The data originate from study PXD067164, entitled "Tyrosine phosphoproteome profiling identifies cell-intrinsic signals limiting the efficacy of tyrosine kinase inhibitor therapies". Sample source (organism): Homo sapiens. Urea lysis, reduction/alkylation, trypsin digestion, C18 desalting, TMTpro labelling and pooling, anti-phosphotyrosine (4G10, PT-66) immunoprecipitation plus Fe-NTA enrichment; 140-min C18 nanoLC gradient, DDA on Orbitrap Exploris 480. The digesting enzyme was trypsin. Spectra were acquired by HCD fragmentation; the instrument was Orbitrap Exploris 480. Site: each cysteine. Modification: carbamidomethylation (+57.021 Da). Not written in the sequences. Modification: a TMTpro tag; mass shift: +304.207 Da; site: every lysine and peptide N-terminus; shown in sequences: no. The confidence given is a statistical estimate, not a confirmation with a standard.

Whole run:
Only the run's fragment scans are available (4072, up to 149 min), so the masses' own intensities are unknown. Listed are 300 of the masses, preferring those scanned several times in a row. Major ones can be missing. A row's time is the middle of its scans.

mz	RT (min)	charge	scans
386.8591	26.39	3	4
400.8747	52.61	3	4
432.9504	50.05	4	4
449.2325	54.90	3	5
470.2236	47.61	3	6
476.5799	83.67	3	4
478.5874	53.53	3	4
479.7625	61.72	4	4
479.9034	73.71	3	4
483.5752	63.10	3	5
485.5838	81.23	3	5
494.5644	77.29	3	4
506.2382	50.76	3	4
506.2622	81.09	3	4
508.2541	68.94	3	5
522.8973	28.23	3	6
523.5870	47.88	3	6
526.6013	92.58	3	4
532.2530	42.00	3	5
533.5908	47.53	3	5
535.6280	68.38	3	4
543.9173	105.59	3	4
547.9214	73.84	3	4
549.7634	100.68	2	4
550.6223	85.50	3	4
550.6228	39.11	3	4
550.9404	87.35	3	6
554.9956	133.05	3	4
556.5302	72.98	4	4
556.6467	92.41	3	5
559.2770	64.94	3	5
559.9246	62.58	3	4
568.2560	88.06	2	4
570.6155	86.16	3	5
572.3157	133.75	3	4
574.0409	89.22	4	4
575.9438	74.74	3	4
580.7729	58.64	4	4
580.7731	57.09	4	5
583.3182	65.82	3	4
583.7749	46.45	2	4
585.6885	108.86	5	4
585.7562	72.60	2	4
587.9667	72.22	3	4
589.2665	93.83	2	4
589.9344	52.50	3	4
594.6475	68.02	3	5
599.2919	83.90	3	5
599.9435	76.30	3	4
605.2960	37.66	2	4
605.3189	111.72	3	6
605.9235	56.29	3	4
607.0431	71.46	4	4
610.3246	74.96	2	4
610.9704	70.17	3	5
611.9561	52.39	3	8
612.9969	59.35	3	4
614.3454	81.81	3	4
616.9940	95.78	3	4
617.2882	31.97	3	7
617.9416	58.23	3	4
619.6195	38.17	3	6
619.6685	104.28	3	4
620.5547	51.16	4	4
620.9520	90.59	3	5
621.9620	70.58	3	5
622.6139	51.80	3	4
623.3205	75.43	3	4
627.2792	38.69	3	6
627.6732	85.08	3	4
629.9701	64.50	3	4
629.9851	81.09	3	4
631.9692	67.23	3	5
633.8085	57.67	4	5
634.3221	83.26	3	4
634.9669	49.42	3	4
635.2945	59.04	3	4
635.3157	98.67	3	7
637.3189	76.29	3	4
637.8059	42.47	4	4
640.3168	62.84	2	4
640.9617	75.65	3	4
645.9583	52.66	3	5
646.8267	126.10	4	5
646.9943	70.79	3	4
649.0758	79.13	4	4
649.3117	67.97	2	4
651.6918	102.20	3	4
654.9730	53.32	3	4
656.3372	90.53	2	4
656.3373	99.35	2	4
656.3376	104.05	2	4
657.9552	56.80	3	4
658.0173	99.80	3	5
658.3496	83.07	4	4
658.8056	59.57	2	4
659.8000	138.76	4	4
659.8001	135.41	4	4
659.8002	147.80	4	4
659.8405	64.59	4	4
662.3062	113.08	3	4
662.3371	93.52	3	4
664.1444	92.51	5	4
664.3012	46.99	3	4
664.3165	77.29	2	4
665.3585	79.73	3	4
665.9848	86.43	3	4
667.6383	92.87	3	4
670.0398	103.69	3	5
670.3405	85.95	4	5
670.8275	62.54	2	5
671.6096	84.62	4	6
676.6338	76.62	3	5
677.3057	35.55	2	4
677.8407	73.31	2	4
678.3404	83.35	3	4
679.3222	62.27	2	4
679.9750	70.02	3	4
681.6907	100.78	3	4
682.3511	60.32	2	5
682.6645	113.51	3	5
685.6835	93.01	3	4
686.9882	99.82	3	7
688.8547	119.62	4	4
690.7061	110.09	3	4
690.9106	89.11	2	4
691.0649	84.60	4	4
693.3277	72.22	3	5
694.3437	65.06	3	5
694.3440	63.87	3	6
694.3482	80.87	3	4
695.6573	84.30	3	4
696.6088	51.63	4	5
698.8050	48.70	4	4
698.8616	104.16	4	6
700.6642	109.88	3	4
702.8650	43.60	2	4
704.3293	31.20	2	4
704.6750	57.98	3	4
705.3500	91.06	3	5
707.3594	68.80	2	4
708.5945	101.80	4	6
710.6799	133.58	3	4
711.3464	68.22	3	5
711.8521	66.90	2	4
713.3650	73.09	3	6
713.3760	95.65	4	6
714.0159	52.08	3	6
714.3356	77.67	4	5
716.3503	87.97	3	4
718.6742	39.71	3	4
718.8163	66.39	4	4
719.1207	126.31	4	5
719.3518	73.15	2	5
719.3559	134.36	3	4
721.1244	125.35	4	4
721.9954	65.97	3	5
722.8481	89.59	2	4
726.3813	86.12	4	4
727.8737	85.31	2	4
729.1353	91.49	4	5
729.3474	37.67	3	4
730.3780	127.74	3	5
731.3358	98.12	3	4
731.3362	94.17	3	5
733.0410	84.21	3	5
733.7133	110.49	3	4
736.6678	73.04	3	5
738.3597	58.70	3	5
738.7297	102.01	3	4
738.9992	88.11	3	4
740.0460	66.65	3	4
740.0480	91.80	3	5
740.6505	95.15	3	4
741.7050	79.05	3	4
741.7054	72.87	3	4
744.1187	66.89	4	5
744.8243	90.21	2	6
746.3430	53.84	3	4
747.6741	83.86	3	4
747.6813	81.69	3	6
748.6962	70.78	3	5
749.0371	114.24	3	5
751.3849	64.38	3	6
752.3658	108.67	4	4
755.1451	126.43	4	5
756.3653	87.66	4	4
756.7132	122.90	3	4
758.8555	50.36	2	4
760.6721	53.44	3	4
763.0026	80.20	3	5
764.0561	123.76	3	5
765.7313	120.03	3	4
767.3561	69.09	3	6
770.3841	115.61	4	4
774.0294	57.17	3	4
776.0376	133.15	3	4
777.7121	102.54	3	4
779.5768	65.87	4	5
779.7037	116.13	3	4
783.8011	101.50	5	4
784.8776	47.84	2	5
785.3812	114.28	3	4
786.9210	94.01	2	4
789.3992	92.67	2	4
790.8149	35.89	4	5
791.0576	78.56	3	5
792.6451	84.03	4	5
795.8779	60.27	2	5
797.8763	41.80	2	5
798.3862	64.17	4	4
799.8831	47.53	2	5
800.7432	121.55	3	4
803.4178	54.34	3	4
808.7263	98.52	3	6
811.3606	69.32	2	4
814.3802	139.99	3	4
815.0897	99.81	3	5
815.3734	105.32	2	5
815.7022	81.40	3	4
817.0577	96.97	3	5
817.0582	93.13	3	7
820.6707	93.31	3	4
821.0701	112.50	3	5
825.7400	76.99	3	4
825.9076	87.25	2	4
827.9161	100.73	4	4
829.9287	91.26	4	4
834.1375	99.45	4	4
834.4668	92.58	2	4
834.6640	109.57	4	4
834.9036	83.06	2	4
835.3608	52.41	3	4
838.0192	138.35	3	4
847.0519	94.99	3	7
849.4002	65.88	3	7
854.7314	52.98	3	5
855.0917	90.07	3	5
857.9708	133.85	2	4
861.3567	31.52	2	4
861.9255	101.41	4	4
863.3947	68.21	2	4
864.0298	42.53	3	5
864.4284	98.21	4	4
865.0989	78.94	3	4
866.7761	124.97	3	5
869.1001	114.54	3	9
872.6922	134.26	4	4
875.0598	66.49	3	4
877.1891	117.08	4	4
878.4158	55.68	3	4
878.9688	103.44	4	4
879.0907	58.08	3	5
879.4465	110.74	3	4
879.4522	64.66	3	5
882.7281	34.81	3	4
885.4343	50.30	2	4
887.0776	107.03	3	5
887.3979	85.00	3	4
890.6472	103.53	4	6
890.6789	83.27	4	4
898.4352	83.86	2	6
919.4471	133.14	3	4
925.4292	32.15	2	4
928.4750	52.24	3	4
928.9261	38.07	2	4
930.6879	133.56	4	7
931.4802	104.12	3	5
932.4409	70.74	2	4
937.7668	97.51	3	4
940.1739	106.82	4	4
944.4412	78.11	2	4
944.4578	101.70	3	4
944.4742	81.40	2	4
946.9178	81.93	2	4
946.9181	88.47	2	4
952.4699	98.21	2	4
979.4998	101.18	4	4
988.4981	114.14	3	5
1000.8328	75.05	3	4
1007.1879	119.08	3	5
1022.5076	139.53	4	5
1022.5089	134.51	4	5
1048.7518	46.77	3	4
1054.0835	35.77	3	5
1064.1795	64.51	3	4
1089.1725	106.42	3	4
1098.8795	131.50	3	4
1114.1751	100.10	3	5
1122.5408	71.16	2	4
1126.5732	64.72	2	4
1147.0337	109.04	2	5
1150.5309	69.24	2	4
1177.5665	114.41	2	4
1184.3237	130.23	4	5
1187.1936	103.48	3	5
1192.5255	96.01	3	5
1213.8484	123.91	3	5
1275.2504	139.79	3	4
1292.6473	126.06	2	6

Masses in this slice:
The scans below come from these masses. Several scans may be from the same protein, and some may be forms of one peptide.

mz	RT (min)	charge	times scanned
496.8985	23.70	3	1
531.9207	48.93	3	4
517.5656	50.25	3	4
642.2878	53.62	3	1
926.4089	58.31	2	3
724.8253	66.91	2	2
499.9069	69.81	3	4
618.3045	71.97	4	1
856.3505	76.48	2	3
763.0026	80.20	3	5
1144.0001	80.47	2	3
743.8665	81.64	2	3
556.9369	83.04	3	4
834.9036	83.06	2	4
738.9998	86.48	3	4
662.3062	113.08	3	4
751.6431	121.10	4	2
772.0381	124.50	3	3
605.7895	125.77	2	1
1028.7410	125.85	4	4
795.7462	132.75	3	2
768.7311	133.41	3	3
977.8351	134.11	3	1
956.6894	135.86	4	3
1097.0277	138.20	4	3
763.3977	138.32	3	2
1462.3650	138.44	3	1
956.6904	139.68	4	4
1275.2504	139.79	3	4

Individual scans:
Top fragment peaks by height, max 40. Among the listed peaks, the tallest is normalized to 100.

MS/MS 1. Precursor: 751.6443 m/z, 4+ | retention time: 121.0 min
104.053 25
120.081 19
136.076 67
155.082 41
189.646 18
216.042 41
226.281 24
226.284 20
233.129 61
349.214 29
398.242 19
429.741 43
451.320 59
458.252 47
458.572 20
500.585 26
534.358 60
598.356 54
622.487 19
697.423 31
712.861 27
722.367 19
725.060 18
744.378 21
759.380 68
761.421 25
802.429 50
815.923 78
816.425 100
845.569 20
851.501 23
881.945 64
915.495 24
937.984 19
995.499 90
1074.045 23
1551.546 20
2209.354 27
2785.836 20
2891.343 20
Fragment matches: 104.05 immonium M, 136.08 immonium Y, 155.08 GP internal, 216.04 immonium Y(ph), 429.74 y(4)²⁺, 451.32 y(1), 458.25 y(5)²⁺, 534.36 y(2)-CH4SO, 598.36 y(2), 697.42 y(3)-CH4SO, 759.38 b(7)²⁺, 761.42 y(3), 815.92 b(8)²⁺, 816.43 b(8)²⁺ 13C, 851.50 y(5)-CH4SO, 915.50 y(5), 937.98 b(10)²⁺, 995.50 b(11)²⁺
Call: Y[Phospho]YKETSGLMLDVGPYM[Oxidation]K (70%); else YY[Phospho]KETSGLMLDVGPYM[Oxidation]K (25%)
These differ only in where the modification sits.
Source protein: Phospholysine phosphohistidine inorganic pyrophosphate phosphatase (LHPP, Q9H008)

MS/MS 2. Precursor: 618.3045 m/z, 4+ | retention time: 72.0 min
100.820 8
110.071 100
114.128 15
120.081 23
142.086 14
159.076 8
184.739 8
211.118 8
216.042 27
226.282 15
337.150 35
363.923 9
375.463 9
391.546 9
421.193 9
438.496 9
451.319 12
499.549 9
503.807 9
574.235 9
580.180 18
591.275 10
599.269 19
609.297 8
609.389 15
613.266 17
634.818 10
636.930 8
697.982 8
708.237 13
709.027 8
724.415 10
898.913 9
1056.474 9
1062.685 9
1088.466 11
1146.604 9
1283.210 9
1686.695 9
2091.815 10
Fragment matches: 110.07 immonium H, 120.08 immonium F, 216.04 immonium Y(ph), 451.32 y(1), 609.39 y(3), 613.27 b(6)²⁺, 724.42 y(4), 1088.47 b(5), 1146.60 y(8)
Call: YTEFY[Phospho]HVPTHSDASK (70%); else Y[Phospho]TEFYHVPTHSDASK (20%)
These differ only in where the modification sits.
Source protein: PDZ and LIM domain protein 5 (PDLIM5, Q96HC4)

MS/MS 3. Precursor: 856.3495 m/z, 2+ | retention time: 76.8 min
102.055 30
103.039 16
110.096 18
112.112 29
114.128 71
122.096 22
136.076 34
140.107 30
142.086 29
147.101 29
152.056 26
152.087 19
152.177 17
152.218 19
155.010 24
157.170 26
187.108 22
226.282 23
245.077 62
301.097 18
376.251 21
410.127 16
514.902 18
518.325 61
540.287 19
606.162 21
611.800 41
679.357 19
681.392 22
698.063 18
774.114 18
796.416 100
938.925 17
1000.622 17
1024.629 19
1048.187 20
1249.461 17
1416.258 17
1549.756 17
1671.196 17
Fragment matches: 102.06 immonium E, 136.08 immonium Y, 245.08 y(2)-H2O, 376.25 b(1), 518.33 b(3), 681.39 b(4), 796.42 b(5)
Call: AAAYDIS[Phospho]EDEED (90%)
Source protein: Choline-phosphate cytidylyltransferase A (PCYT1A, P49585)

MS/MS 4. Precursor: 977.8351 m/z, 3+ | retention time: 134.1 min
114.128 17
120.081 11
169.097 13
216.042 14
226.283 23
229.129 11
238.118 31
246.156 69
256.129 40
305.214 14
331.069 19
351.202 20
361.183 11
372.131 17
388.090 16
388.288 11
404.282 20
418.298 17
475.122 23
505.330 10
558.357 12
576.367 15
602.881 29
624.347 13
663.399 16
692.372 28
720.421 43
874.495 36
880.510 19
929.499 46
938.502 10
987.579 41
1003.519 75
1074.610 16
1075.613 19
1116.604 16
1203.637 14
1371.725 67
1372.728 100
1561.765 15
Fragment matches: 120.08 immonium F, 169.10 PA internal, 216.04 immonium Y(ph), 229.13 y(2)-NH3, 238.12 PAS-H2O internal, 246.16 y(2), 256.13 PAS internal, 305.21 intact tag, 331.07 SY[Phospho] internal, 361.18 y(3), 388.09 SY[Phospho]G internal, 404.28 b(1), 475.12 SSY[Phospho]G internal, 505.33 b(2), 558.36 b(3)-H2O, 576.37 b(3), 663.40 b(4), 692.37 y(6), 720.42 b(5), 874.50 b(7), 987.58 b(8), 1003.52 y(9), 1074.61 b(9), 1075.61 b(9) 13C, 1116.60 y(10), 1203.64 y(11), 1371.73 y(13), 1372.73 y(13) 13C
Call: VTASGPGLSSY[Phospho]GVPASLPVDFAIDAR (90%); else VTASGPGLSS[Phospho]YGVPASLPVDFAIDAR (5%)
These differ only in where the modification sits.
Source protein: Filamin-B (FLNB, O75369)

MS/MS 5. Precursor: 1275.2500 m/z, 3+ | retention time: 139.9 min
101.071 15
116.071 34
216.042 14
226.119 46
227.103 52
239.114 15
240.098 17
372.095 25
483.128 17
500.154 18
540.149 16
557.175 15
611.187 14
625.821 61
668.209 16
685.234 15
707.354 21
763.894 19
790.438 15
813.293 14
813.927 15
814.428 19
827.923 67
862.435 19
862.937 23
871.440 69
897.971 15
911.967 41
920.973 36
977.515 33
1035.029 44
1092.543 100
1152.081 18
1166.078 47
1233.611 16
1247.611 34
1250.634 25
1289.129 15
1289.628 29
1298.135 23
Fragment matches: 101.07 immonium Q, 116.07 y(1), 216.04 immonium Y(ph), 226.12 y(2)-H2O, 227.10 y(2)-NH3, 372.10 QY[Phospho] internal, 500.15 QY[Phospho]Q internal, 557.18 GQY[Phospho]Q internal, 625.82 b(8)²⁺, 707.35 b(9)²⁺, 763.89 b(10)²⁺, 790.44 b(4), 827.92 b(11)²⁺, 862.44 b(12)-H2O²⁺, 862.94 b(12)-H2O²⁺ 13C, 871.44 b(12)²⁺, 911.97 b(13)-H2O²⁺, 920.97 b(13)²⁺, 977.52 b(14)²⁺, 1035.03 b(15)²⁺, 1092.54 b(16)²⁺, 1166.08 b(17)²⁺, 1233.61 b(8)-NH3, 1247.61 b(18)²⁺, 1250.63 b(8), 1289.13 b(19)-H2O²⁺, 1289.63 b(19)-NH3²⁺, 1298.14 b(19)²⁺
Call: AEERPTFDYLQSVLDDFYTATEGQY[Phospho]QQQP (98%)
Source protein: Tyrosine-protein kinase Lyn (LYN, P07948)

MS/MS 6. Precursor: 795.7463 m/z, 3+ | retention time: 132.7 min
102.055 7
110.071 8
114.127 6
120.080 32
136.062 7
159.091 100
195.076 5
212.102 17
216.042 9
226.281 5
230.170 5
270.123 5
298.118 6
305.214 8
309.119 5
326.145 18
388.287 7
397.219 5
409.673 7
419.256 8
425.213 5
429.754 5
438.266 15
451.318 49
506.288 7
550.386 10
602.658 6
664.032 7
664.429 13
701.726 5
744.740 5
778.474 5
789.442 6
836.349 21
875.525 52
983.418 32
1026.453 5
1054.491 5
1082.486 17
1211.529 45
Fragment matches: 102.06 immonium E, 120.08 immonium F, 159.09 immonium W, 212.10 PN internal, 216.04 immonium Y(ph), 305.21 intact tag, 326.15 PNN internal, 419.26 b(1), 425.21 PNNV internal, 429.75 y(5)-NH3²⁺, 438.27 y(5)²⁺, 451.32 y(1), 506.29 b(2), 550.39 y(2), 664.43 y(3), 778.47 y(4), 836.35 b(4), 875.53 y(5), 983.42 b(5), 1054.49 a(6), 1082.49 b(6), 1211.53 b(7)
Call: NSSY[Phospho]FVEWIPNNVK (99%)
Source protein: Tubulin beta-3 chain (TUBB3, Q13509) (or a close relative)

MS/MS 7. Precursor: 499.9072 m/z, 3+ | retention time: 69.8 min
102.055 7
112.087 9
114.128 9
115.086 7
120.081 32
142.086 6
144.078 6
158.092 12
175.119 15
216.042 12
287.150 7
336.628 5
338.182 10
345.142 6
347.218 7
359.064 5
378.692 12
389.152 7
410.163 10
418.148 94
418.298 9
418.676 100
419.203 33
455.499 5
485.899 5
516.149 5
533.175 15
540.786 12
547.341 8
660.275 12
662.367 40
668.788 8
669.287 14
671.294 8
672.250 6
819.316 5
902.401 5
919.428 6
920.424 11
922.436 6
Fragment matches: 102.06 immonium E, 112.09 immonium R-NH3, 120.08 immonium F, 158.09 y(1)-NH3, 175.12 y(1), 216.04 immonium Y(ph), 336.63 y(4)-NH3²⁺, 345.14 y(4)²⁺, 359.06 DY[Phospho] internal, 410.16 y(5)-NH3²⁺, 418.15 y(2), 418.30 b(1), 418.68 y(5)²⁺, 419.20 DFR internal, 516.15 y(3)-NH3, 533.18 y(3), 540.79 b(6)²⁺, 547.34 b(2), 662.37 b(3), 672.25 y(4)-NH3, 819.32 y(5)-NH3
Call: LEDFRDY[Phospho]R (99%)
Source protein: Alpha-actinin-1 (ACTN1, P12814) (or a close relative)

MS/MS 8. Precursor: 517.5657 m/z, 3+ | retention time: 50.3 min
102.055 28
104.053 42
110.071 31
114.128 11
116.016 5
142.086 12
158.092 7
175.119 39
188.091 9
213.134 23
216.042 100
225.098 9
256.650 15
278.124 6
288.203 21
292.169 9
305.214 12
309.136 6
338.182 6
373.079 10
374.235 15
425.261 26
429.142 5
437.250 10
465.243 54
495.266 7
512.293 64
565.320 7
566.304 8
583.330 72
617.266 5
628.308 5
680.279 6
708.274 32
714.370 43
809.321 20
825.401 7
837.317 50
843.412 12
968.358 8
Fragment matches: 102.06 immonium E, 104.05 immonium M, 110.07 immonium H, 158.09 y(1)-NH3, 175.12 y(1), 213.13 y(3)²⁺, 216.04 immonium Y(ph), 225.10 SH internal, 256.65 y(4)²⁺, 288.20 y(2), 292.17 y(5)²⁺, 305.21 intact tag, 338.18 SHL internal, 373.08 Y[Phospho]E internal, 425.26 y(3), 437.25 a(1), 465.24 b(1), 495.27 y(4)-NH3, 512.29 y(4), 565.32 y(5)-H2O, 566.30 y(5)-NH3, 583.33 y(5), 680.28 a(2), 708.27 b(2), 714.37 y(6), 809.32 a(3), 825.40 y(7)-H2O, 837.32 b(3), 843.41 y(7), 968.36 b(4)
Call: CY[Phospho]EMASHLR (99%)
Source protein: Profilin-1 (PFN1, P07737)

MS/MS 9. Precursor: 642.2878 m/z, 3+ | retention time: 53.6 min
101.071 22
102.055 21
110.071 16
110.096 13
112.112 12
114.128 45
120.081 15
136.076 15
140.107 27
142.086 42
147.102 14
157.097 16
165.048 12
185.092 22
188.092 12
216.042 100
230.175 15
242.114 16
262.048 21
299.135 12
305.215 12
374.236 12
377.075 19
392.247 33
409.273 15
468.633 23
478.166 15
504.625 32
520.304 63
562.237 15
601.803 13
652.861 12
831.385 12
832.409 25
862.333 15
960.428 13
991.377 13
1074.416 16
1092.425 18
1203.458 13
Fragment matches: 101.07 immonium Q, 102.06 immonium E, 136.08 immonium Y, 216.04 immonium Y(ph), 262.05 y(1), 305.22 intact tag, 377.08 y(2), 392.25 b(1), 520.30 b(2), 601.80 b(8)-NH3²⁺, 832.41 b(12)²⁺, 862.33 y(6), 991.38 y(7), 1074.42 y(8)-H2O, 1092.43 y(8), 1203.46 y(9)-H2O
Call: SQPSETERLTDDY[Phospho] (99%)
Source protein: Integrin alpha-3 (ITGA3, P26006)

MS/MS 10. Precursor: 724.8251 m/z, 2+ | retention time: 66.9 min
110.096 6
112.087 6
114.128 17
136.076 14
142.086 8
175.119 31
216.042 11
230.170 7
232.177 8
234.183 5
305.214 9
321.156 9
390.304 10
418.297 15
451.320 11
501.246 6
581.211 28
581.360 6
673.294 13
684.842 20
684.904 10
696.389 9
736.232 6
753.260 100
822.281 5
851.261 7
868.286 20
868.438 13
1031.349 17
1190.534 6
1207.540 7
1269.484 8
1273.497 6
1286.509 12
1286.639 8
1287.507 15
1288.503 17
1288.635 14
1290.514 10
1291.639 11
Fragment matches: 112.09 immonium R-NH3, 136.08 immonium Y, 175.12 y(1), 305.21 intact tag, 390.30 a(1), 418.30 b(1), 581.36 b(2), 851.26 y(6)-NH3, 868.29 y(6), 1031.35 y(7)
Call: IYET[Phospho]T[Phospho]TTR (20%); else IYETT[Phospho]TT[Phospho]R (15%); else IYET[Phospho]TTT[Phospho]R (15%); else IYETT[Phospho]T[Phospho]TR (15%); else another sequence or form (35%)
These differ only in where the modification sits.
Source protein: Nebulin (NEB, P20929), if the peptide is right

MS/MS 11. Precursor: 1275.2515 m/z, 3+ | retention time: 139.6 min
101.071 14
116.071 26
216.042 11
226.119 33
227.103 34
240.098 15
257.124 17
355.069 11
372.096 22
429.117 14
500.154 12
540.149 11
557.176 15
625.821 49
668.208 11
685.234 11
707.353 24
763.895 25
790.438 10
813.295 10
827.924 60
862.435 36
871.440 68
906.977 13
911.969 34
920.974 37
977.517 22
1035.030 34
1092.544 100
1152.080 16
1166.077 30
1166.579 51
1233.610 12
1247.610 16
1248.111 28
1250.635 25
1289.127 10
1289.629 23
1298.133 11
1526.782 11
Same precursor as scan 5 and at about the same time. Shared peaks include scan 5's b(13)²⁺, b(14)²⁺, b(15)²⁺, b(16)²⁺, b(17)²⁺, b(18)²⁺, b(19)²⁺ and y(1).
Fragment matches: 101.07 immonium Q, 116.07 y(1), 216.04 immonium Y(ph), 226.12 y(2)-H2O, 227.10 y(2)-NH3, 257.12 QQ internal, 372.10 QY[Phospho] internal, 429.12 GQY[Phospho] internal, 500.15 QY[Phospho]Q internal, 557.18 GQY[Phospho]Q internal, 625.82 b(8)²⁺, 707.35 b(9)²⁺, 763.90 b(10)²⁺, 790.44 b(4), 827.92 b(11)²⁺, 862.44 b(12)-H2O²⁺, 871.44 b(12)²⁺, 911.97 b(13)-H2O²⁺, 920.97 b(13)²⁺, 977.52 b(14)²⁺, 1035.03 b(15)²⁺, 1092.54 b(16)²⁺, 1166.08 b(17)²⁺, 1166.58 b(17)²⁺ 13C, 1233.61 b(8)-NH3, 1247.61 b(18)²⁺, 1248.11 b(18)²⁺ 13C, 1250.64 b(8), 1289.13 b(19)-H2O²⁺, 1289.63 b(19)-NH3²⁺, 1298.13 b(19)²⁺, 1526.78 b(10)
Call: AEERPTFDYLQSVLDDFYTATEGQY[Phospho]QQQP (98%)
Source protein: Tyrosine-protein kinase Lyn (LYN, P07948)

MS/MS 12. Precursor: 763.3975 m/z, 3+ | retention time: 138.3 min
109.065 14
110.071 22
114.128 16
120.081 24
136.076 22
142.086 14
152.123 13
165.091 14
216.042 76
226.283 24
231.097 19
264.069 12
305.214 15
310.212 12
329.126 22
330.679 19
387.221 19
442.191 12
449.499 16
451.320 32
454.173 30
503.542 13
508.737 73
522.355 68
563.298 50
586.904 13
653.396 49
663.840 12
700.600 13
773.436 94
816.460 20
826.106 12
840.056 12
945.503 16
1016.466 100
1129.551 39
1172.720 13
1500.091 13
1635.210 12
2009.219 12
Fragment matches: 136.08 immonium Y, 216.04 immonium Y(ph), 231.10 TE internal, 305.21 intact tag, 451.32 y(1), 454.17 PIY[Phospho] internal, 522.36 y(2), 563.30 b(2), 653.40 y(3), 773.44 b(4), 816.46 y(4), 945.50 y(5), 1016.47 b(5), 1129.55 b(6)
Call: EEPIY[Phospho]IITEYMAK (99%)
Source protein: Tyrosine-protein kinase Lyn (LYN, P07948)

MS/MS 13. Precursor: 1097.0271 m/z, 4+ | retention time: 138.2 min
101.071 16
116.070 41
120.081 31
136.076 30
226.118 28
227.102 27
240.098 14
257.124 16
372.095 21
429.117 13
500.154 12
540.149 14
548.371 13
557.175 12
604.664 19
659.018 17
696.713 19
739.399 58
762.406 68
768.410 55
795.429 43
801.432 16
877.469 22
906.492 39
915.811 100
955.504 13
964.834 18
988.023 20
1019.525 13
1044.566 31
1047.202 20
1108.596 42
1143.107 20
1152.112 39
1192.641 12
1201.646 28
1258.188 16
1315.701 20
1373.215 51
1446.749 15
Compared with scan 11, the neutral mass is about 561.35 Da heavier. The peaks in common include that scan's y(1). Moved by the same mass, divided by the ion's charge: scan 11's b(8)²⁺ to 906.49 (b(10)²⁺ here), b(9)²⁺ to 988.02 (b(11)²⁺ here), b(10)²⁺ to 1044.57 (b(12)²⁺ here), b(11)²⁺ to 1108.60 (b(13)²⁺ here), b(12)²⁺ to 1152.11 (b(14)²⁺ here).
Fragment matches: 101.07 immonium Q, 116.07 y(1), 120.08 immonium F, 136.08 immonium Y, 226.12 y(2)-H2O, 227.10 y(2)-NH3, 257.12 QQ internal, 372.10 QY[Phospho] internal, 429.12 GQY[Phospho] internal, 500.15 QY[Phospho]Q internal, 557.18 GQY[Phospho]Q internal, 604.66 b(10)³⁺, 659.02 b(11)³⁺, 696.71 b(12)³⁺, 739.40 b(13)³⁺, 768.41 b(14)³⁺, 801.43 b(15)³⁺, 877.47 b(17)³⁺, 906.49 b(10)²⁺, 915.81 b(18)³⁺, 964.83 b(19)³⁺, 988.02 b(11)²⁺, 1044.57 b(12)²⁺, 1108.60 b(13)²⁺, 1143.11 b(14)-H2O²⁺, 1152.11 b(14)²⁺, 1192.64 b(15)-H2O²⁺, 1201.65 b(15)²⁺, 1258.19 b(16)²⁺, 1315.70 b(17)²⁺, 1373.22 b(18)²⁺, 1446.75 b(19)²⁺
Call: EKAEERPTFDYLQSVLDDFYTATEGQY[Phospho]QQQP (55%); else EKAEERPTFDYLQSVLDDFY[Phospho]TATEGQYQQQP (35%)
These differ only in where the modification sits.
Source protein: Tyrosine-protein kinase Lyn (LYN, P07948)

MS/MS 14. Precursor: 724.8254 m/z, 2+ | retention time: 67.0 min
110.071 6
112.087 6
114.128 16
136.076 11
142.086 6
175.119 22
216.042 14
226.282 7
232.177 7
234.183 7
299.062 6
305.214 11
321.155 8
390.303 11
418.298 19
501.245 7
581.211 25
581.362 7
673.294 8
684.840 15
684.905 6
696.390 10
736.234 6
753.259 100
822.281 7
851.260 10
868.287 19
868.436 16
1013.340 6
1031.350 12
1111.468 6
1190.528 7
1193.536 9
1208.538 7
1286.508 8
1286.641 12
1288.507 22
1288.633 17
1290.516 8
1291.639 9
Fragment matches: 112.09 immonium R-NH3, 136.08 immonium Y, 175.12 y(1), 305.21 intact tag, 390.30 a(1), 418.30 b(1), 581.36 b(2), 851.26 y(6)-NH3, 868.29 y(6), 1013.34 y(7)-H2O, 1031.35 y(7)
Call: IYETT[Phospho]TT[Phospho]R (20%); else IYET[Phospho]T[Phospho]TTR (15%); else IYETT[Phospho]T[Phospho]TR (15%); else IYET[Phospho]TTT[Phospho]R (15%); else another sequence or form (35%)
These differ only in where the modification sits.
Source protein: Nebulin (NEB, P20929), if the peptide is right

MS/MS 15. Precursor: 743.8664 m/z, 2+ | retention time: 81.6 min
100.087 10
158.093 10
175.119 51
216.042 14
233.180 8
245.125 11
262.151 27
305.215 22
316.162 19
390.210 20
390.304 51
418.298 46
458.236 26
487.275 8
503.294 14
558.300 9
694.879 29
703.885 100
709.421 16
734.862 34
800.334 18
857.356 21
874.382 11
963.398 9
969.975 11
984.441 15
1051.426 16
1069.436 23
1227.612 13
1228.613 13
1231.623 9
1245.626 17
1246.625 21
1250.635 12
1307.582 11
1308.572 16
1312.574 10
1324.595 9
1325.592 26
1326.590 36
Fragment matches: 158.09 y(1)-NH3, 175.12 y(1), 245.13 y(2)-NH3, 262.15 y(2), 305.22 intact tag, 390.30 a(1), 418.30 b(1), 458.24 y(5)-NH3, 694.88 parent-H3PO4²⁺, 734.86 parent-H2O²⁺, 1051.43 y(10)-H2O, 1069.44 y(10)
Call: IPES[Phospho]SNVGGSR (20%); else LS[Phospho]RLQY[Phospho]SR (5%); else another sequence or form (75%)
Different peptides fit this precursor.

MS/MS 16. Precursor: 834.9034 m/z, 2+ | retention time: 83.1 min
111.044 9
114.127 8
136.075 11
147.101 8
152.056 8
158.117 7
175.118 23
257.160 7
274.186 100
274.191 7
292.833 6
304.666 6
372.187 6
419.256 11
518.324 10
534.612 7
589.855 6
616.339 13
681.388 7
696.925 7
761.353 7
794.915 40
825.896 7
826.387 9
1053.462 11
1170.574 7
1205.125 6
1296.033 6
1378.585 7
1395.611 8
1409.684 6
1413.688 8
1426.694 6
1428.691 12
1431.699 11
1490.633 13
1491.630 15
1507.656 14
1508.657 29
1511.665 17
Fragment matches: 136.08 immonium Y, 175.12 y(1), 257.16 y(2)-NH3, 274.19 y(2), 372.19 y(3)-NH3, 419.26 b(1), 518.32 b(2), 616.34 y(5), 761.35 b(3), 825.90 parent-H2O²⁺, 826.39 parent-NH3²⁺, 1053.46 b(5), 1378.59 b(8)-NH3, 1395.61 b(8)
Call: NVY[Phospho]YELNDVR (55%); else NVYY[Phospho]ELNDVR (45%)
These differ only in where the modification sits.
Source protein: Sickle tail protein homolog (KIAA1217, Q5T5P2)

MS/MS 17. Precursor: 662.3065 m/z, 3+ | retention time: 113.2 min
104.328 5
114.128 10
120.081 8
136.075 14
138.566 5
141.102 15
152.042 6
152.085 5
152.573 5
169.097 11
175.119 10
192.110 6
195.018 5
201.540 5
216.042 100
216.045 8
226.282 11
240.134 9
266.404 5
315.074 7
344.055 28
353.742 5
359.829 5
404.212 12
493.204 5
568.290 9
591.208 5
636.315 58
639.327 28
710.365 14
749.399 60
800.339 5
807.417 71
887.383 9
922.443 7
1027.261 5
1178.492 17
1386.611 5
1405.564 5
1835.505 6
Fragment matches: 136.08 immonium Y, 141.10 PA-CO internal, 169.10 PA internal, 175.12 y(1), 216.04 immonium Y(ph), 240.13 PAA internal, 315.07 Y[Phospho]A internal, 404.21 y(7)²⁺, 568.29 y(4), 636.32 b(3), 639.33 y(5), 710.37 y(6), 749.40 b(4), 807.42 y(7), 922.44 y(8), 1178.49 b(7)
Call: SEDIY[Phospho]ADPAAYVMR (99%)
Source protein: Pleckstrin homology domain-containing family A member 6 (PLEKHA6, Q9Y2H5)

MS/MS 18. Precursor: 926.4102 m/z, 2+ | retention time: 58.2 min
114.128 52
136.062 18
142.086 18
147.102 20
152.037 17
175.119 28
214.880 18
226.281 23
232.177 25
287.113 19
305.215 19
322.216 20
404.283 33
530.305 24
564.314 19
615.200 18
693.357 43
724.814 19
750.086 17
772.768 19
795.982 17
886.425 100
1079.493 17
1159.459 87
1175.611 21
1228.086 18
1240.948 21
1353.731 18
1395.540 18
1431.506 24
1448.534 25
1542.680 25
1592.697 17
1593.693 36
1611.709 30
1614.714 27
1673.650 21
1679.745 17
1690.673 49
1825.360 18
Fragment matches: 175.12 y(1), 305.22 intact tag, 404.28 b(1), 530.31 y(4), 564.31 b(2), 693.36 b(3), 1159.46 y(8), 1431.51 y(10)-NH3, 1448.53 y(10)
Call: VCEPCY[Phospho]EQLNR (99%)
Source protein: Hepatocyte growth factor-regulated tyrosine kinase substrate (HGS, O14964)

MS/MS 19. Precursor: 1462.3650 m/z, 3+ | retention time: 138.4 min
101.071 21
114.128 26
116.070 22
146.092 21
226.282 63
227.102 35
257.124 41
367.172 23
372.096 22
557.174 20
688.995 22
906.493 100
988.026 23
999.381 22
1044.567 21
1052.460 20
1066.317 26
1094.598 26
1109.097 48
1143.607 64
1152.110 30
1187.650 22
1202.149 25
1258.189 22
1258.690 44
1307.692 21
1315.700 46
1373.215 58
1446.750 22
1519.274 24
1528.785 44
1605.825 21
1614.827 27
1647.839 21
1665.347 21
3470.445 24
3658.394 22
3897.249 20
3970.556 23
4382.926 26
Fragment matches: 101.07 immonium Q, 116.07 y(1), 227.10 y(2)-NH3, 557.17 GQY[Phospho]Q internal, 906.49 b(10)²⁺, 988.03 b(11)²⁺, 1044.57 b(12)²⁺, 1143.61 b(14)-NH3²⁺, 1152.11 b(14)²⁺, 1258.19 b(16)²⁺, 1258.69 b(16)²⁺ 13C, 1315.70 b(17)²⁺, 1373.22 b(18)²⁺, 1446.75 b(19)²⁺, 1519.27 b(20)-H2O²⁺
Call: EKAEERPTFDYLQSVLDDFYTATEGQY[Phospho]QQQP (45%); else EKAEERPTFDYLQSVLDDFY[Phospho]TATEGQYQQQP (45%); else another sequence or form (10%)
These differ only in where the modification sits.
Source protein: Tyrosine-protein kinase Lyn (LYN, P07948)

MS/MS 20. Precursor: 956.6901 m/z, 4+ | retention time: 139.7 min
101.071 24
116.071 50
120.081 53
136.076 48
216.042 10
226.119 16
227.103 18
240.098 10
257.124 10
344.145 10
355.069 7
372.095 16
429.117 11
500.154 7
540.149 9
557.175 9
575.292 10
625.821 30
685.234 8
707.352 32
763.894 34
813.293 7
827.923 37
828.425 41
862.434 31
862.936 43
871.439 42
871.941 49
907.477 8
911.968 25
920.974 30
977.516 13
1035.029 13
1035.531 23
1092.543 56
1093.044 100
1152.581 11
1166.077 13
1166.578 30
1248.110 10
Same neutral mass as scan 11, in a different charge state and at about the same time. Recurring here: that scan's b(11)²⁺, b(12)²⁺, b(13)²⁺, b(14)²⁺, b(15)²⁺, b(16)²⁺, b(17)²⁺ and y(1).
Fragment matches: 101.07 immonium Q, 116.07 y(1), 120.08 immonium F, 136.08 immonium Y, 216.04 immonium Y(ph), 226.12 y(2)-H2O, 227.10 y(2)-NH3, 257.12 QQ internal, 344.15 LDD internal, 372.10 QY[Phospho] internal, 429.12 GQY[Phospho] internal, 500.15 QY[Phospho]Q internal, 557.18 GQY[Phospho]Q internal, 625.82 b(8)²⁺, 707.35 b(9)²⁺, 763.89 b(10)²⁺, 827.92 b(11)²⁺, 828.43 b(11)²⁺ 13C, 862.43 b(12)-H2O²⁺, 862.94 b(12)-H2O²⁺ 13C, 871.44 b(12)²⁺, 871.94 b(12)²⁺ 13C, 911.97 b(13)-H2O²⁺, 920.97 b(13)²⁺, 977.52 b(14)²⁺, 1035.03 b(15)²⁺, 1035.53 b(15)²⁺ 13C, 1092.54 b(16)²⁺, 1093.04 b(16)²⁺ 13C, 1166.08 b(17)²⁺, 1166.58 b(17)²⁺ 13C
Call: AEERPTFDYLQSVLDDFYTATEGQY[Phospho]QQQP (55%); else AEERPTFDYLQSVLDDFY[Phospho]TATEGQYQQQP (35%)
These differ only in where the modification sits.
Source protein: Tyrosine-protein kinase Lyn (LYN, P07948)

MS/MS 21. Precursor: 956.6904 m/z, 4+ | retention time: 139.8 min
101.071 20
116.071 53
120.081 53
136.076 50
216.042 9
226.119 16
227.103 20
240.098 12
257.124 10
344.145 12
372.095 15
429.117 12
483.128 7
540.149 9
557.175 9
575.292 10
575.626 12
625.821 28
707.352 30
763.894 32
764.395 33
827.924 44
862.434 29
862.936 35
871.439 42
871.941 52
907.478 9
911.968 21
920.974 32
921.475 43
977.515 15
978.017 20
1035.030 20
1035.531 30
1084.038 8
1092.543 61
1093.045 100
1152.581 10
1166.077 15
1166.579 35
Same neutral mass as scan 11, at another charge and at about the same time. The peaks in common include scan 11's b(11)²⁺, b(12)²⁺, b(13)²⁺, b(14)²⁺, b(15)²⁺, b(16)²⁺, b(17)²⁺ and y(1).
Fragment matches: 101.07 immonium Q, 116.07 y(1), 120.08 immonium F, 136.08 immonium Y, 216.04 immonium Y(ph), 226.12 y(2)-H2O, 227.10 y(2)-NH3, 257.12 QQ internal, 344.15 LDD internal, 372.10 QY[Phospho] internal, 429.12 GQY[Phospho] internal, 557.18 GQY[Phospho]Q internal, 625.82 b(8)²⁺, 707.35 b(9)²⁺, 763.89 b(10)²⁺, 764.40 b(10)²⁺ 13C, 827.92 b(11)²⁺, 862.43 b(12)-H2O²⁺, 862.94 b(12)-H2O²⁺ 13C, 871.44 b(12)²⁺, 871.94 b(12)²⁺ 13C, 911.97 b(13)-H2O²⁺, 920.97 b(13)²⁺, 921.48 b(13)²⁺ 13C, 977.52 b(14)²⁺, 978.02 b(14)²⁺ 13C, 1035.03 b(15)²⁺, 1035.53 b(15)²⁺ 13C, 1084.04 b(16)-NH3²⁺, 1092.54 b(16)²⁺, 1093.05 b(16)²⁺ 13C, 1166.08 b(17)²⁺, 1166.58 b(17)²⁺ 13C
Call: AEERPTFDYLQSVLDDFYTATEGQY[Phospho]QQQP (55%); else AEERPTFDYLQSVLDDFY[Phospho]TATEGQYQQQP (35%)
These differ only in where the modification sits.
Source protein: Tyrosine-protein kinase Lyn (LYN, P07948)

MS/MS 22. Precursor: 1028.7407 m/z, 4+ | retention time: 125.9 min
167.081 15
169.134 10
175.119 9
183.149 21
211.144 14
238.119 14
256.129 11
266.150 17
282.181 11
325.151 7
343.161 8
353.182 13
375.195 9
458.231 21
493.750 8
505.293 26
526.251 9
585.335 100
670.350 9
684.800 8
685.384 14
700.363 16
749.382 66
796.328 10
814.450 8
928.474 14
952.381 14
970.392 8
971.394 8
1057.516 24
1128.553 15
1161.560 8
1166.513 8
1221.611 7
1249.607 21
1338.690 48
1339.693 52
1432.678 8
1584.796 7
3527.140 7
Fragment matches: 175.12 y(1), 183.15 PL-CO internal, 211.14 PL internal, 238.12 PSA-H2O internal, 256.13 PSA internal, 266.15 APP internal, 282.18 APL internal, 343.16 PSAS internal, 353.18 SAPP internal, 505.29 b(2), 526.25 PLAED internal, 585.34 y(5), 685.38 b(4)-CH4SO, 700.36 y(6), 749.38 b(4), 928.47 y(8), 1057.52 y(9), 1128.55 y(10), 1221.61 a(10), 1249.61 b(10), 1338.69 y(12), 1339.69 y(12) 13C
Call: AEPM[Oxidation]PSASSAPPASSLY[Phospho]SSPVNSSAPLAEDIDPELAR (55%); else AEPM[Oxidation]PSASSAPPASSLYSS[Phospho]PVNSSAPLAEDIDPELAR (15%); else AEPM[Oxidation]PS[Phospho]ASSAPPASSLYSSPVNSSAPLAEDIDPELAR (5%); else another sequence or form (25%)
These differ only in where the modification sits.
Source protein: Hepatocyte growth factor-regulated tyrosine kinase substrate (HGS, O14964), if the peptide is right

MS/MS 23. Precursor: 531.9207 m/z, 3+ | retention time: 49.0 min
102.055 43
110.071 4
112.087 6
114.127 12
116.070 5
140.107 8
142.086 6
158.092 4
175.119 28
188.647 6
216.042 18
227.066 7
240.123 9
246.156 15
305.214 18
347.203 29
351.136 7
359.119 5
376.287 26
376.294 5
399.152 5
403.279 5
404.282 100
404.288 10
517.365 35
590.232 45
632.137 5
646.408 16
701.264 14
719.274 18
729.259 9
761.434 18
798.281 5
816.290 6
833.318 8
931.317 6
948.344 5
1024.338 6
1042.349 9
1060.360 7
Fragment matches: 102.06 immonium E, 112.09 immonium R-NH3, 158.09 y(1)-NH3, 175.12 y(1), 216.04 immonium Y(ph), 246.16 y(2), 305.21 intact tag, 347.20 y(3), 351.14 y(5)-H2O²⁺, 359.12 EDN internal, 376.29 a(1), 404.28 b(1), 517.37 b(2), 590.23 y(4), 646.41 b(3), 701.26 y(5)-H2O, 719.27 y(5), 761.43 b(4), 816.29 y(6)-NH3, 833.32 y(6), 931.32 y(7)-NH3, 948.34 y(7), 1060.36 y(8)-NH3
Call: VIEDNEY[Phospho]TAR (99%)
Source protein: Tyrosine-protein kinase Lyn (LYN, P07948) (or a close relative)

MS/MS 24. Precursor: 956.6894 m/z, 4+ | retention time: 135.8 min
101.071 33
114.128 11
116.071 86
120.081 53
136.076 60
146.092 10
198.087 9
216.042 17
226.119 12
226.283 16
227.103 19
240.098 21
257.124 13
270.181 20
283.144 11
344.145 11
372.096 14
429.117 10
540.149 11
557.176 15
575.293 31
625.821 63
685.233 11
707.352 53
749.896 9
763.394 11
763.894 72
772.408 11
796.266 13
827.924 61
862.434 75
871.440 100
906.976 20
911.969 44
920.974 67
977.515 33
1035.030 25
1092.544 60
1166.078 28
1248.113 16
The same neutral mass as scan 5, at another charge, but 4 min earlier. Shared peaks include that scan's b(11)²⁺, b(12)²⁺, b(13)²⁺, b(14)²⁺, b(15)²⁺, b(16)²⁺, b(17)²⁺ and y(1).
Fragment matches: 101.07 immonium Q, 116.07 y(1), 120.08 immonium F, 136.08 immonium Y, 216.04 immonium Y(ph), 226.12 y(2)-H2O, 227.10 y(2)-NH3, 257.12 QQ internal, 344.15 LDD internal, 372.10 QY[Phospho] internal, 429.12 GQY[Phospho] internal, 557.18 GQY[Phospho]Q internal, 625.82 b(8)²⁺, 707.35 b(9)²⁺, 763.89 b(10)²⁺, 827.92 b(11)²⁺, 862.43 b(12)-H2O²⁺, 871.44 b(12)²⁺, 911.97 b(13)-H2O²⁺, 920.97 b(13)²⁺, 977.52 b(14)²⁺, 1035.03 b(15)²⁺, 1092.54 b(16)²⁺, 1166.08 b(17)²⁺
Call: AEERPTFDYLQSVLDDFYTATEGQY[Phospho]QQQP (55%); else AEERPTFDYLQSVLDDFY[Phospho]TATEGQYQQQP (35%)
These differ only in where the modification sits.
Source protein: Tyrosine-protein kinase Lyn (LYN, P07948)

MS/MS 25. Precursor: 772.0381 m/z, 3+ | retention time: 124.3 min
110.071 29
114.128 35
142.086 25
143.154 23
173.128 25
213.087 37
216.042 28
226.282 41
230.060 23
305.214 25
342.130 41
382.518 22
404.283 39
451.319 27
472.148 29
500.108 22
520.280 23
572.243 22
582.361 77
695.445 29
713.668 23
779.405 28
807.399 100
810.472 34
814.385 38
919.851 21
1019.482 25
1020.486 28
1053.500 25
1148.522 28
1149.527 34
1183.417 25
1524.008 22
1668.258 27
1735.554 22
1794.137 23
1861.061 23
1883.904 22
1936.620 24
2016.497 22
Fragment matches: 216.04 immonium Y(ph), 305.21 intact tag, 342.13 PDE internal, 404.28 b(1), 451.32 y(1), 472.15 LY[Phospho]D internal, 582.36 y(2), 695.45 y(3), 779.41 a(4), 807.40 b(4), 810.47 y(4), 1019.48 b(6), 1020.49 b(6) 13C, 1053.50 y(5), 1148.52 b(7), 1149.53 b(7) 13C
Call: VENCPDELY[Phospho]DIMK (99%)
Source protein: Tyrosine-protein kinase Lyn (LYN, P07948)

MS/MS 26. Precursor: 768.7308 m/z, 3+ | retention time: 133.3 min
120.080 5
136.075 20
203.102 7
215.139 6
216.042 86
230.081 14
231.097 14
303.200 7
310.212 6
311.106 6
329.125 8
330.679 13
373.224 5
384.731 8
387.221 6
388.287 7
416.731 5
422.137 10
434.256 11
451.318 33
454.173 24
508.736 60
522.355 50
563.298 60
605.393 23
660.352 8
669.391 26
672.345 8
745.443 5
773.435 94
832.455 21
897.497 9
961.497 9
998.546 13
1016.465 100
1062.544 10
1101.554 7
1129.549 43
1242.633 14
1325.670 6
Against scan 12, this peptide measures about 16.00 Da heavier. Recurring here: that scan's b(2), b(4), b(5), b(6), y(1) and y(2). Moved by the same mass: scan 12's y(3) to 669.39, y(4) to 832.46, y(5) to 961.50.
Fragment matches: 136.08 immonium Y, 203.10 TE-CO internal, 215.14 IT internal, 216.04 immonium Y(ph), 231.10 TE internal, 311.11 YM[Oxidation] internal, 384.73 y(4)-CH4SO²⁺, 416.73 y(4)²⁺, 434.26 b(1), 451.32 y(1), 454.17 PIY[Phospho] internal, 522.36 y(2), 563.30 b(2), 605.39 y(3)-CH4SO, 660.35 b(3), 669.39 y(3), 745.44 a(4), 773.44 b(4), 832.46 y(4), 897.50 y(5)-CH4SO, 961.50 y(5), 998.55 y(6)-CH4SO, 1016.47 b(5), 1062.54 y(6), 1101.55 a(6), 1129.55 b(6), 1242.63 b(7), 1325.67 b(8)-H2O
Call: EEPIY[Phospho]IITEYM[Oxidation]AK (99%)
Source protein: Tyrosine-protein kinase Lyn (LYN, P07948)

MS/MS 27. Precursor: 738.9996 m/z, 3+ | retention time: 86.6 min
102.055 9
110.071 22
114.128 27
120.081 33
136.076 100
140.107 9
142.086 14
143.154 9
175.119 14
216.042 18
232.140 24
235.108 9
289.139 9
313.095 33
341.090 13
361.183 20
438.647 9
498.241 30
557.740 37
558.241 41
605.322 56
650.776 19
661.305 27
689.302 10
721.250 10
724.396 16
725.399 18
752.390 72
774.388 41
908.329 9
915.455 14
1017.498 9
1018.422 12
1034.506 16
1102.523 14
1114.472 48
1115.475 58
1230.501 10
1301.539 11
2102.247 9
Fragment matches: 102.06 immonium E, 110.07 immonium H, 120.08 immonium F, 136.08 immonium Y, 175.12 y(1), 216.04 immonium Y(ph), 232.14 y(2), 235.11 YA internal, 313.10 PY[Phospho]-CO internal, 341.09 PY[Phospho] internal, 361.18 y(3), 498.24 y(4), 557.74 y(8)²⁺, 558.24 y(8)²⁺ 13C, 605.32 b(3), 650.78 y(10)²⁺, 661.31 y(5), 724.40 a(4), 752.39 b(4), 774.39 y(6), 915.46 b(5), 1114.47 y(8), 1115.48 y(8) 13C
Call: NEGFYADPY[Phospho]LYHEGR (99%)
Source protein: Sickle tail protein homolog (KIAA1217, Q5T5P2)

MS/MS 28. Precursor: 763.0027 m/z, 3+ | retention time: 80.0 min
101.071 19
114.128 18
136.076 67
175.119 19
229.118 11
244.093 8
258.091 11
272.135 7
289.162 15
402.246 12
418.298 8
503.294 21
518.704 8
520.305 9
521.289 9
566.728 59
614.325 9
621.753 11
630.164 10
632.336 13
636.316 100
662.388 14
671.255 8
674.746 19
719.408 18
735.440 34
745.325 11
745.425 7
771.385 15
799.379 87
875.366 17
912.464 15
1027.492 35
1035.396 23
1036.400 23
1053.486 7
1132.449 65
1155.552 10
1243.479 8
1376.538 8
Fragment matches: 101.07 immonium Q, 136.08 immonium Y, 175.12 y(1), 229.12 LD internal, 244.09 DQ internal, 258.09 PC internal, 272.14 y(2)-NH3, 289.16 y(2), 402.25 y(3), 503.29 y(4), 521.29 b(2), 566.73 y(8)²⁺, 614.33 y(5)-H2O, 621.75 y(9)-H2O²⁺, 630.16 PCY[Phospho]E internal, 632.34 y(5), 636.32 b(3), 771.39 a(4), 799.38 b(4), 875.37 y(6), 912.46 b(5), 1027.49 b(6), 1035.40 y(7), 1036.40 y(7) 13C, 1132.45 y(8), 1155.55 b(7), 1243.48 y(9)-NH3
Call: TDDYLDQPCY[Phospho]ETINR (99%)
Source protein: Rab GDP dissociation inhibitor beta (GDI2, P50395)

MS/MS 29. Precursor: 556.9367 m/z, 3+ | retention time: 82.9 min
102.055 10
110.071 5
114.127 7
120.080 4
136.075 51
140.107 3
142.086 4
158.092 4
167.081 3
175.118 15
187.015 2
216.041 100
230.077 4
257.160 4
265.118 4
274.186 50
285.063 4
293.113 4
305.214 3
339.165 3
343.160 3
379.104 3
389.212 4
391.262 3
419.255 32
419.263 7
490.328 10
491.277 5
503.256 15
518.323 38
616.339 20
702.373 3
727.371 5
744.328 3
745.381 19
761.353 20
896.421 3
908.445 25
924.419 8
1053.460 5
Fragment matches: 102.06 immonium E, 136.08 immonium Y, 158.09 y(1)-NH3, 175.12 y(1), 216.04 immonium Y(ph), 230.08 ND internal, 257.16 y(2)-NH3, 265.12 YE-CO internal, 274.19 y(2), 293.11 YE internal, 305.21 intact tag, 343.16 LND internal, 389.21 y(3), 391.26 a(1), 419.26 b(1), 490.33 a(2), 503.26 y(4), 518.32 b(2), 616.34 y(5), 727.37 y(6)-H2O, 744.33 b(3)-NH3, 745.38 y(6), 761.35 b(3), 896.42 a(4), 908.45 y(7), 924.42 b(4), 1053.46 b(5)
Call: NVY[Phospho]YELNDVR (99%)
Source protein: Sickle tail protein homolog (KIAA1217, Q5T5P2)

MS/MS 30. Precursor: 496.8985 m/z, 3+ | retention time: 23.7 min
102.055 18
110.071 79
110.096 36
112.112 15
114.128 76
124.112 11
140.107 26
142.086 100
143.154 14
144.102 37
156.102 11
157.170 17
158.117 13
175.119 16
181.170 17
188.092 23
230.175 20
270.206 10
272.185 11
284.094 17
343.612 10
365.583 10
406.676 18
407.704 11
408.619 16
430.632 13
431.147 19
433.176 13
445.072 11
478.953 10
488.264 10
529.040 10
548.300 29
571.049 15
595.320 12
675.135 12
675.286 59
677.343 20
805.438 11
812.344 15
Fragment matches: 102.06 immonium E, 110.07 immonium H, 175.12 y(1), 406.68 y(6)²⁺, 407.70 b(4)²⁺, 548.30 b(2), 675.29 y(5), 677.34 b(3), 812.34 y(6)
Call: QDEHGY[Phospho]ISR (99%)
Source protein: Heat shock protein beta-1 (HSPB1, P04792)

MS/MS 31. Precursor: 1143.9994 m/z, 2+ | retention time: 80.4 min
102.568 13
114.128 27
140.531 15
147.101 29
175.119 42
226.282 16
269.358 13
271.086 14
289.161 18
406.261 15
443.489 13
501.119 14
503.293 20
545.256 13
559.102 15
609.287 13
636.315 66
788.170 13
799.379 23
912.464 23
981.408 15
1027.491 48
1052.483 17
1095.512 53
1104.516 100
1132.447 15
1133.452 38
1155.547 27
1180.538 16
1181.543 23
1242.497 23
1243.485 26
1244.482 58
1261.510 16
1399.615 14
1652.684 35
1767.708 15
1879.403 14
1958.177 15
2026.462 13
Same neutral mass as scan 28, at another charge and at about the same time. Recurring here: scan 28's b(4), b(5), b(6), b(7), y(1), y(2), y(4) and y(8).
Fragment matches: 175.12 y(1), 289.16 y(2), 406.26 b(1), 501.12 PCY[Phospho] internal, 503.29 y(4), 636.32 b(3), 799.38 b(4), 912.46 b(5), 1027.49 b(6), 1132.45 y(8), 1155.55 b(7), 1242.50 y(9)-H2O, 1243.49 y(9)-NH3
Call: TDDYLDQPCY[Phospho]ETINR (99%)
Source protein: Rab GDP dissociation inhibitor beta (GDI2, P50395)

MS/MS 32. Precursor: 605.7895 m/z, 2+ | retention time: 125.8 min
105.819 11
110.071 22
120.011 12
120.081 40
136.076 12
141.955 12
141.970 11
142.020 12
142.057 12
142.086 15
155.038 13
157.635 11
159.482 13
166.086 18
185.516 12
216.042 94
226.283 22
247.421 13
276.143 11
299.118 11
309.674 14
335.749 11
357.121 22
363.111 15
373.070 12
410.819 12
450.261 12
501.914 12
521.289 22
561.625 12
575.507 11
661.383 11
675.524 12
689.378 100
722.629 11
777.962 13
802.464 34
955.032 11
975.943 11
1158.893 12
Fragment matches: 120.08 immonium F, 136.08 immonium Y, 166.09 y(1), 216.04 immonium Y(ph), 521.29 b(2), 661.38 a(4), 689.38 b(4), 802.46 b(5)
Call: SEPALY[Phospho]F (99%)
Source protein: Taperin (TPRN, Q4KMQ1)

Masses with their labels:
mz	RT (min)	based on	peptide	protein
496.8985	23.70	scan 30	QDEHGY[Phospho]ISR	HSPB1
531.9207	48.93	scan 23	VIEDNEY[Phospho]TAR	LYN (or a close relative)
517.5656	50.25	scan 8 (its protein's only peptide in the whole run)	CY[Phospho]EMASHLR	PFN1 (rests on one peptide)
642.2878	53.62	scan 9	SQPSETERLTDDY[Phospho]	ITGA3
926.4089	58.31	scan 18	VCEPCY[Phospho]EQLNR	HGS
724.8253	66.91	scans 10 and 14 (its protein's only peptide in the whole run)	IYETT[Phospho]TT[Phospho]R (only a guess)	NEB, if the peptide is right (rests on one peptide)
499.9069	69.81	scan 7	LEDFRDY[Phospho]R	ACTN1 (or a close relative)
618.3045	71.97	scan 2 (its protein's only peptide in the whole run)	YTEFY[Phospho]HVPTHSDASK (site uncertain)	PDLIM5 (rests on one peptide)
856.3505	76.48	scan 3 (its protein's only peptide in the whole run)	AAAYDIS[Phospho]EDEED	PCYT1A (rests on one peptide)
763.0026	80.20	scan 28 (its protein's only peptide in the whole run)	TDDYLDQPCY[Phospho]ETINR	GDI2 (rests on one peptide)
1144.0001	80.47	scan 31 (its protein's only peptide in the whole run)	TDDYLDQPCY[Phospho]ETINR	GDI2 (rests on one peptide)
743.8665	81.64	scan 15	IPES[Phospho]SNVGGSR (only a guess)	-
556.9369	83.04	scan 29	NVY[Phospho]YELNDVR	KIAA1217
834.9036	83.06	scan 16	NVY[Phospho]YELNDVR (site uncertain)	KIAA1217
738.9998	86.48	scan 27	NEGFYADPY[Phospho]LYHEGR	KIAA1217
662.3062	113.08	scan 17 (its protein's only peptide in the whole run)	SEDIY[Phospho]ADPAAYVMR	PLEKHA6 (rests on one peptide)
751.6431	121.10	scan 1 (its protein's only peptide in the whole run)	Y[Phospho]YKETSGLMLDVGPYM[Oxidation]K (site uncertain)	LHPP (rests on one peptide)
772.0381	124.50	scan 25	VENCPDELY[Phospho]DIMK	LYN
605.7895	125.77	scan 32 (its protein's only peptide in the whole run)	SEPALY[Phospho]F	TPRN (rests on one peptide)
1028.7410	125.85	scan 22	AEPM[Oxidation]PSASSAPPASSLY[Phospho]SSPVNSSAPLAEDIDPELAR (uncertain)	HGS, if the peptide is right
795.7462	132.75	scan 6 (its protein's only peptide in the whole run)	NSSY[Phospho]FVEWIPNNVK	TUBB3 (or a close relative) (rests on one peptide)
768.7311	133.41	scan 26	EEPIY[Phospho]IITEYM[Oxidation]AK	LYN
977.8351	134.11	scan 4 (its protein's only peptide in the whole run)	VTASGPGLSSY[Phospho]GVPASLPVDFAIDAR (site uncertain)	FLNB (rests on one peptide)
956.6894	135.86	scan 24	AEERPTFDYLQSVLDDFYTATEGQY[Phospho]QQQP (site uncertain)	LYN
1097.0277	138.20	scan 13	EKAEERPTFDYLQSVLDDFYTATEGQY[Phospho]QQQP (site uncertain)	LYN
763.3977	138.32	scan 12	EEPIY[Phospho]IITEYMAK	LYN
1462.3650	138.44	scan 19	EKAEERPTFDYLQSVLDDFYTATEGQY[Phospho]QQQP (site uncertain)	LYN
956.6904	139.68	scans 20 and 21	AEERPTFDYLQSVLDDFYTATEGQY[Phospho]QQQP (site uncertain)	LYN
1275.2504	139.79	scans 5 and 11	AEERPTFDYLQSVLDDFYTATEGQY[Phospho]QQQP	LYN

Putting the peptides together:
- Scans 5, 11, 12, 13, 19, 20, 21, 23, 24, 25 and 26: 5 peptides of Tyrosine-protein kinase Lyn (LYN, P07948). These scans cover residues 312-324, 391-400, 465-477 and 482-512 of its 512 residues. 1 of the peptides could also come from a close relative.
- Scans 16, 27 and 29: 2 peptides of Sickle tail protein homolog (KIAA1217, Q5T5P2). These scans cover residues 242-251 and 389-403 of its 1943 residues.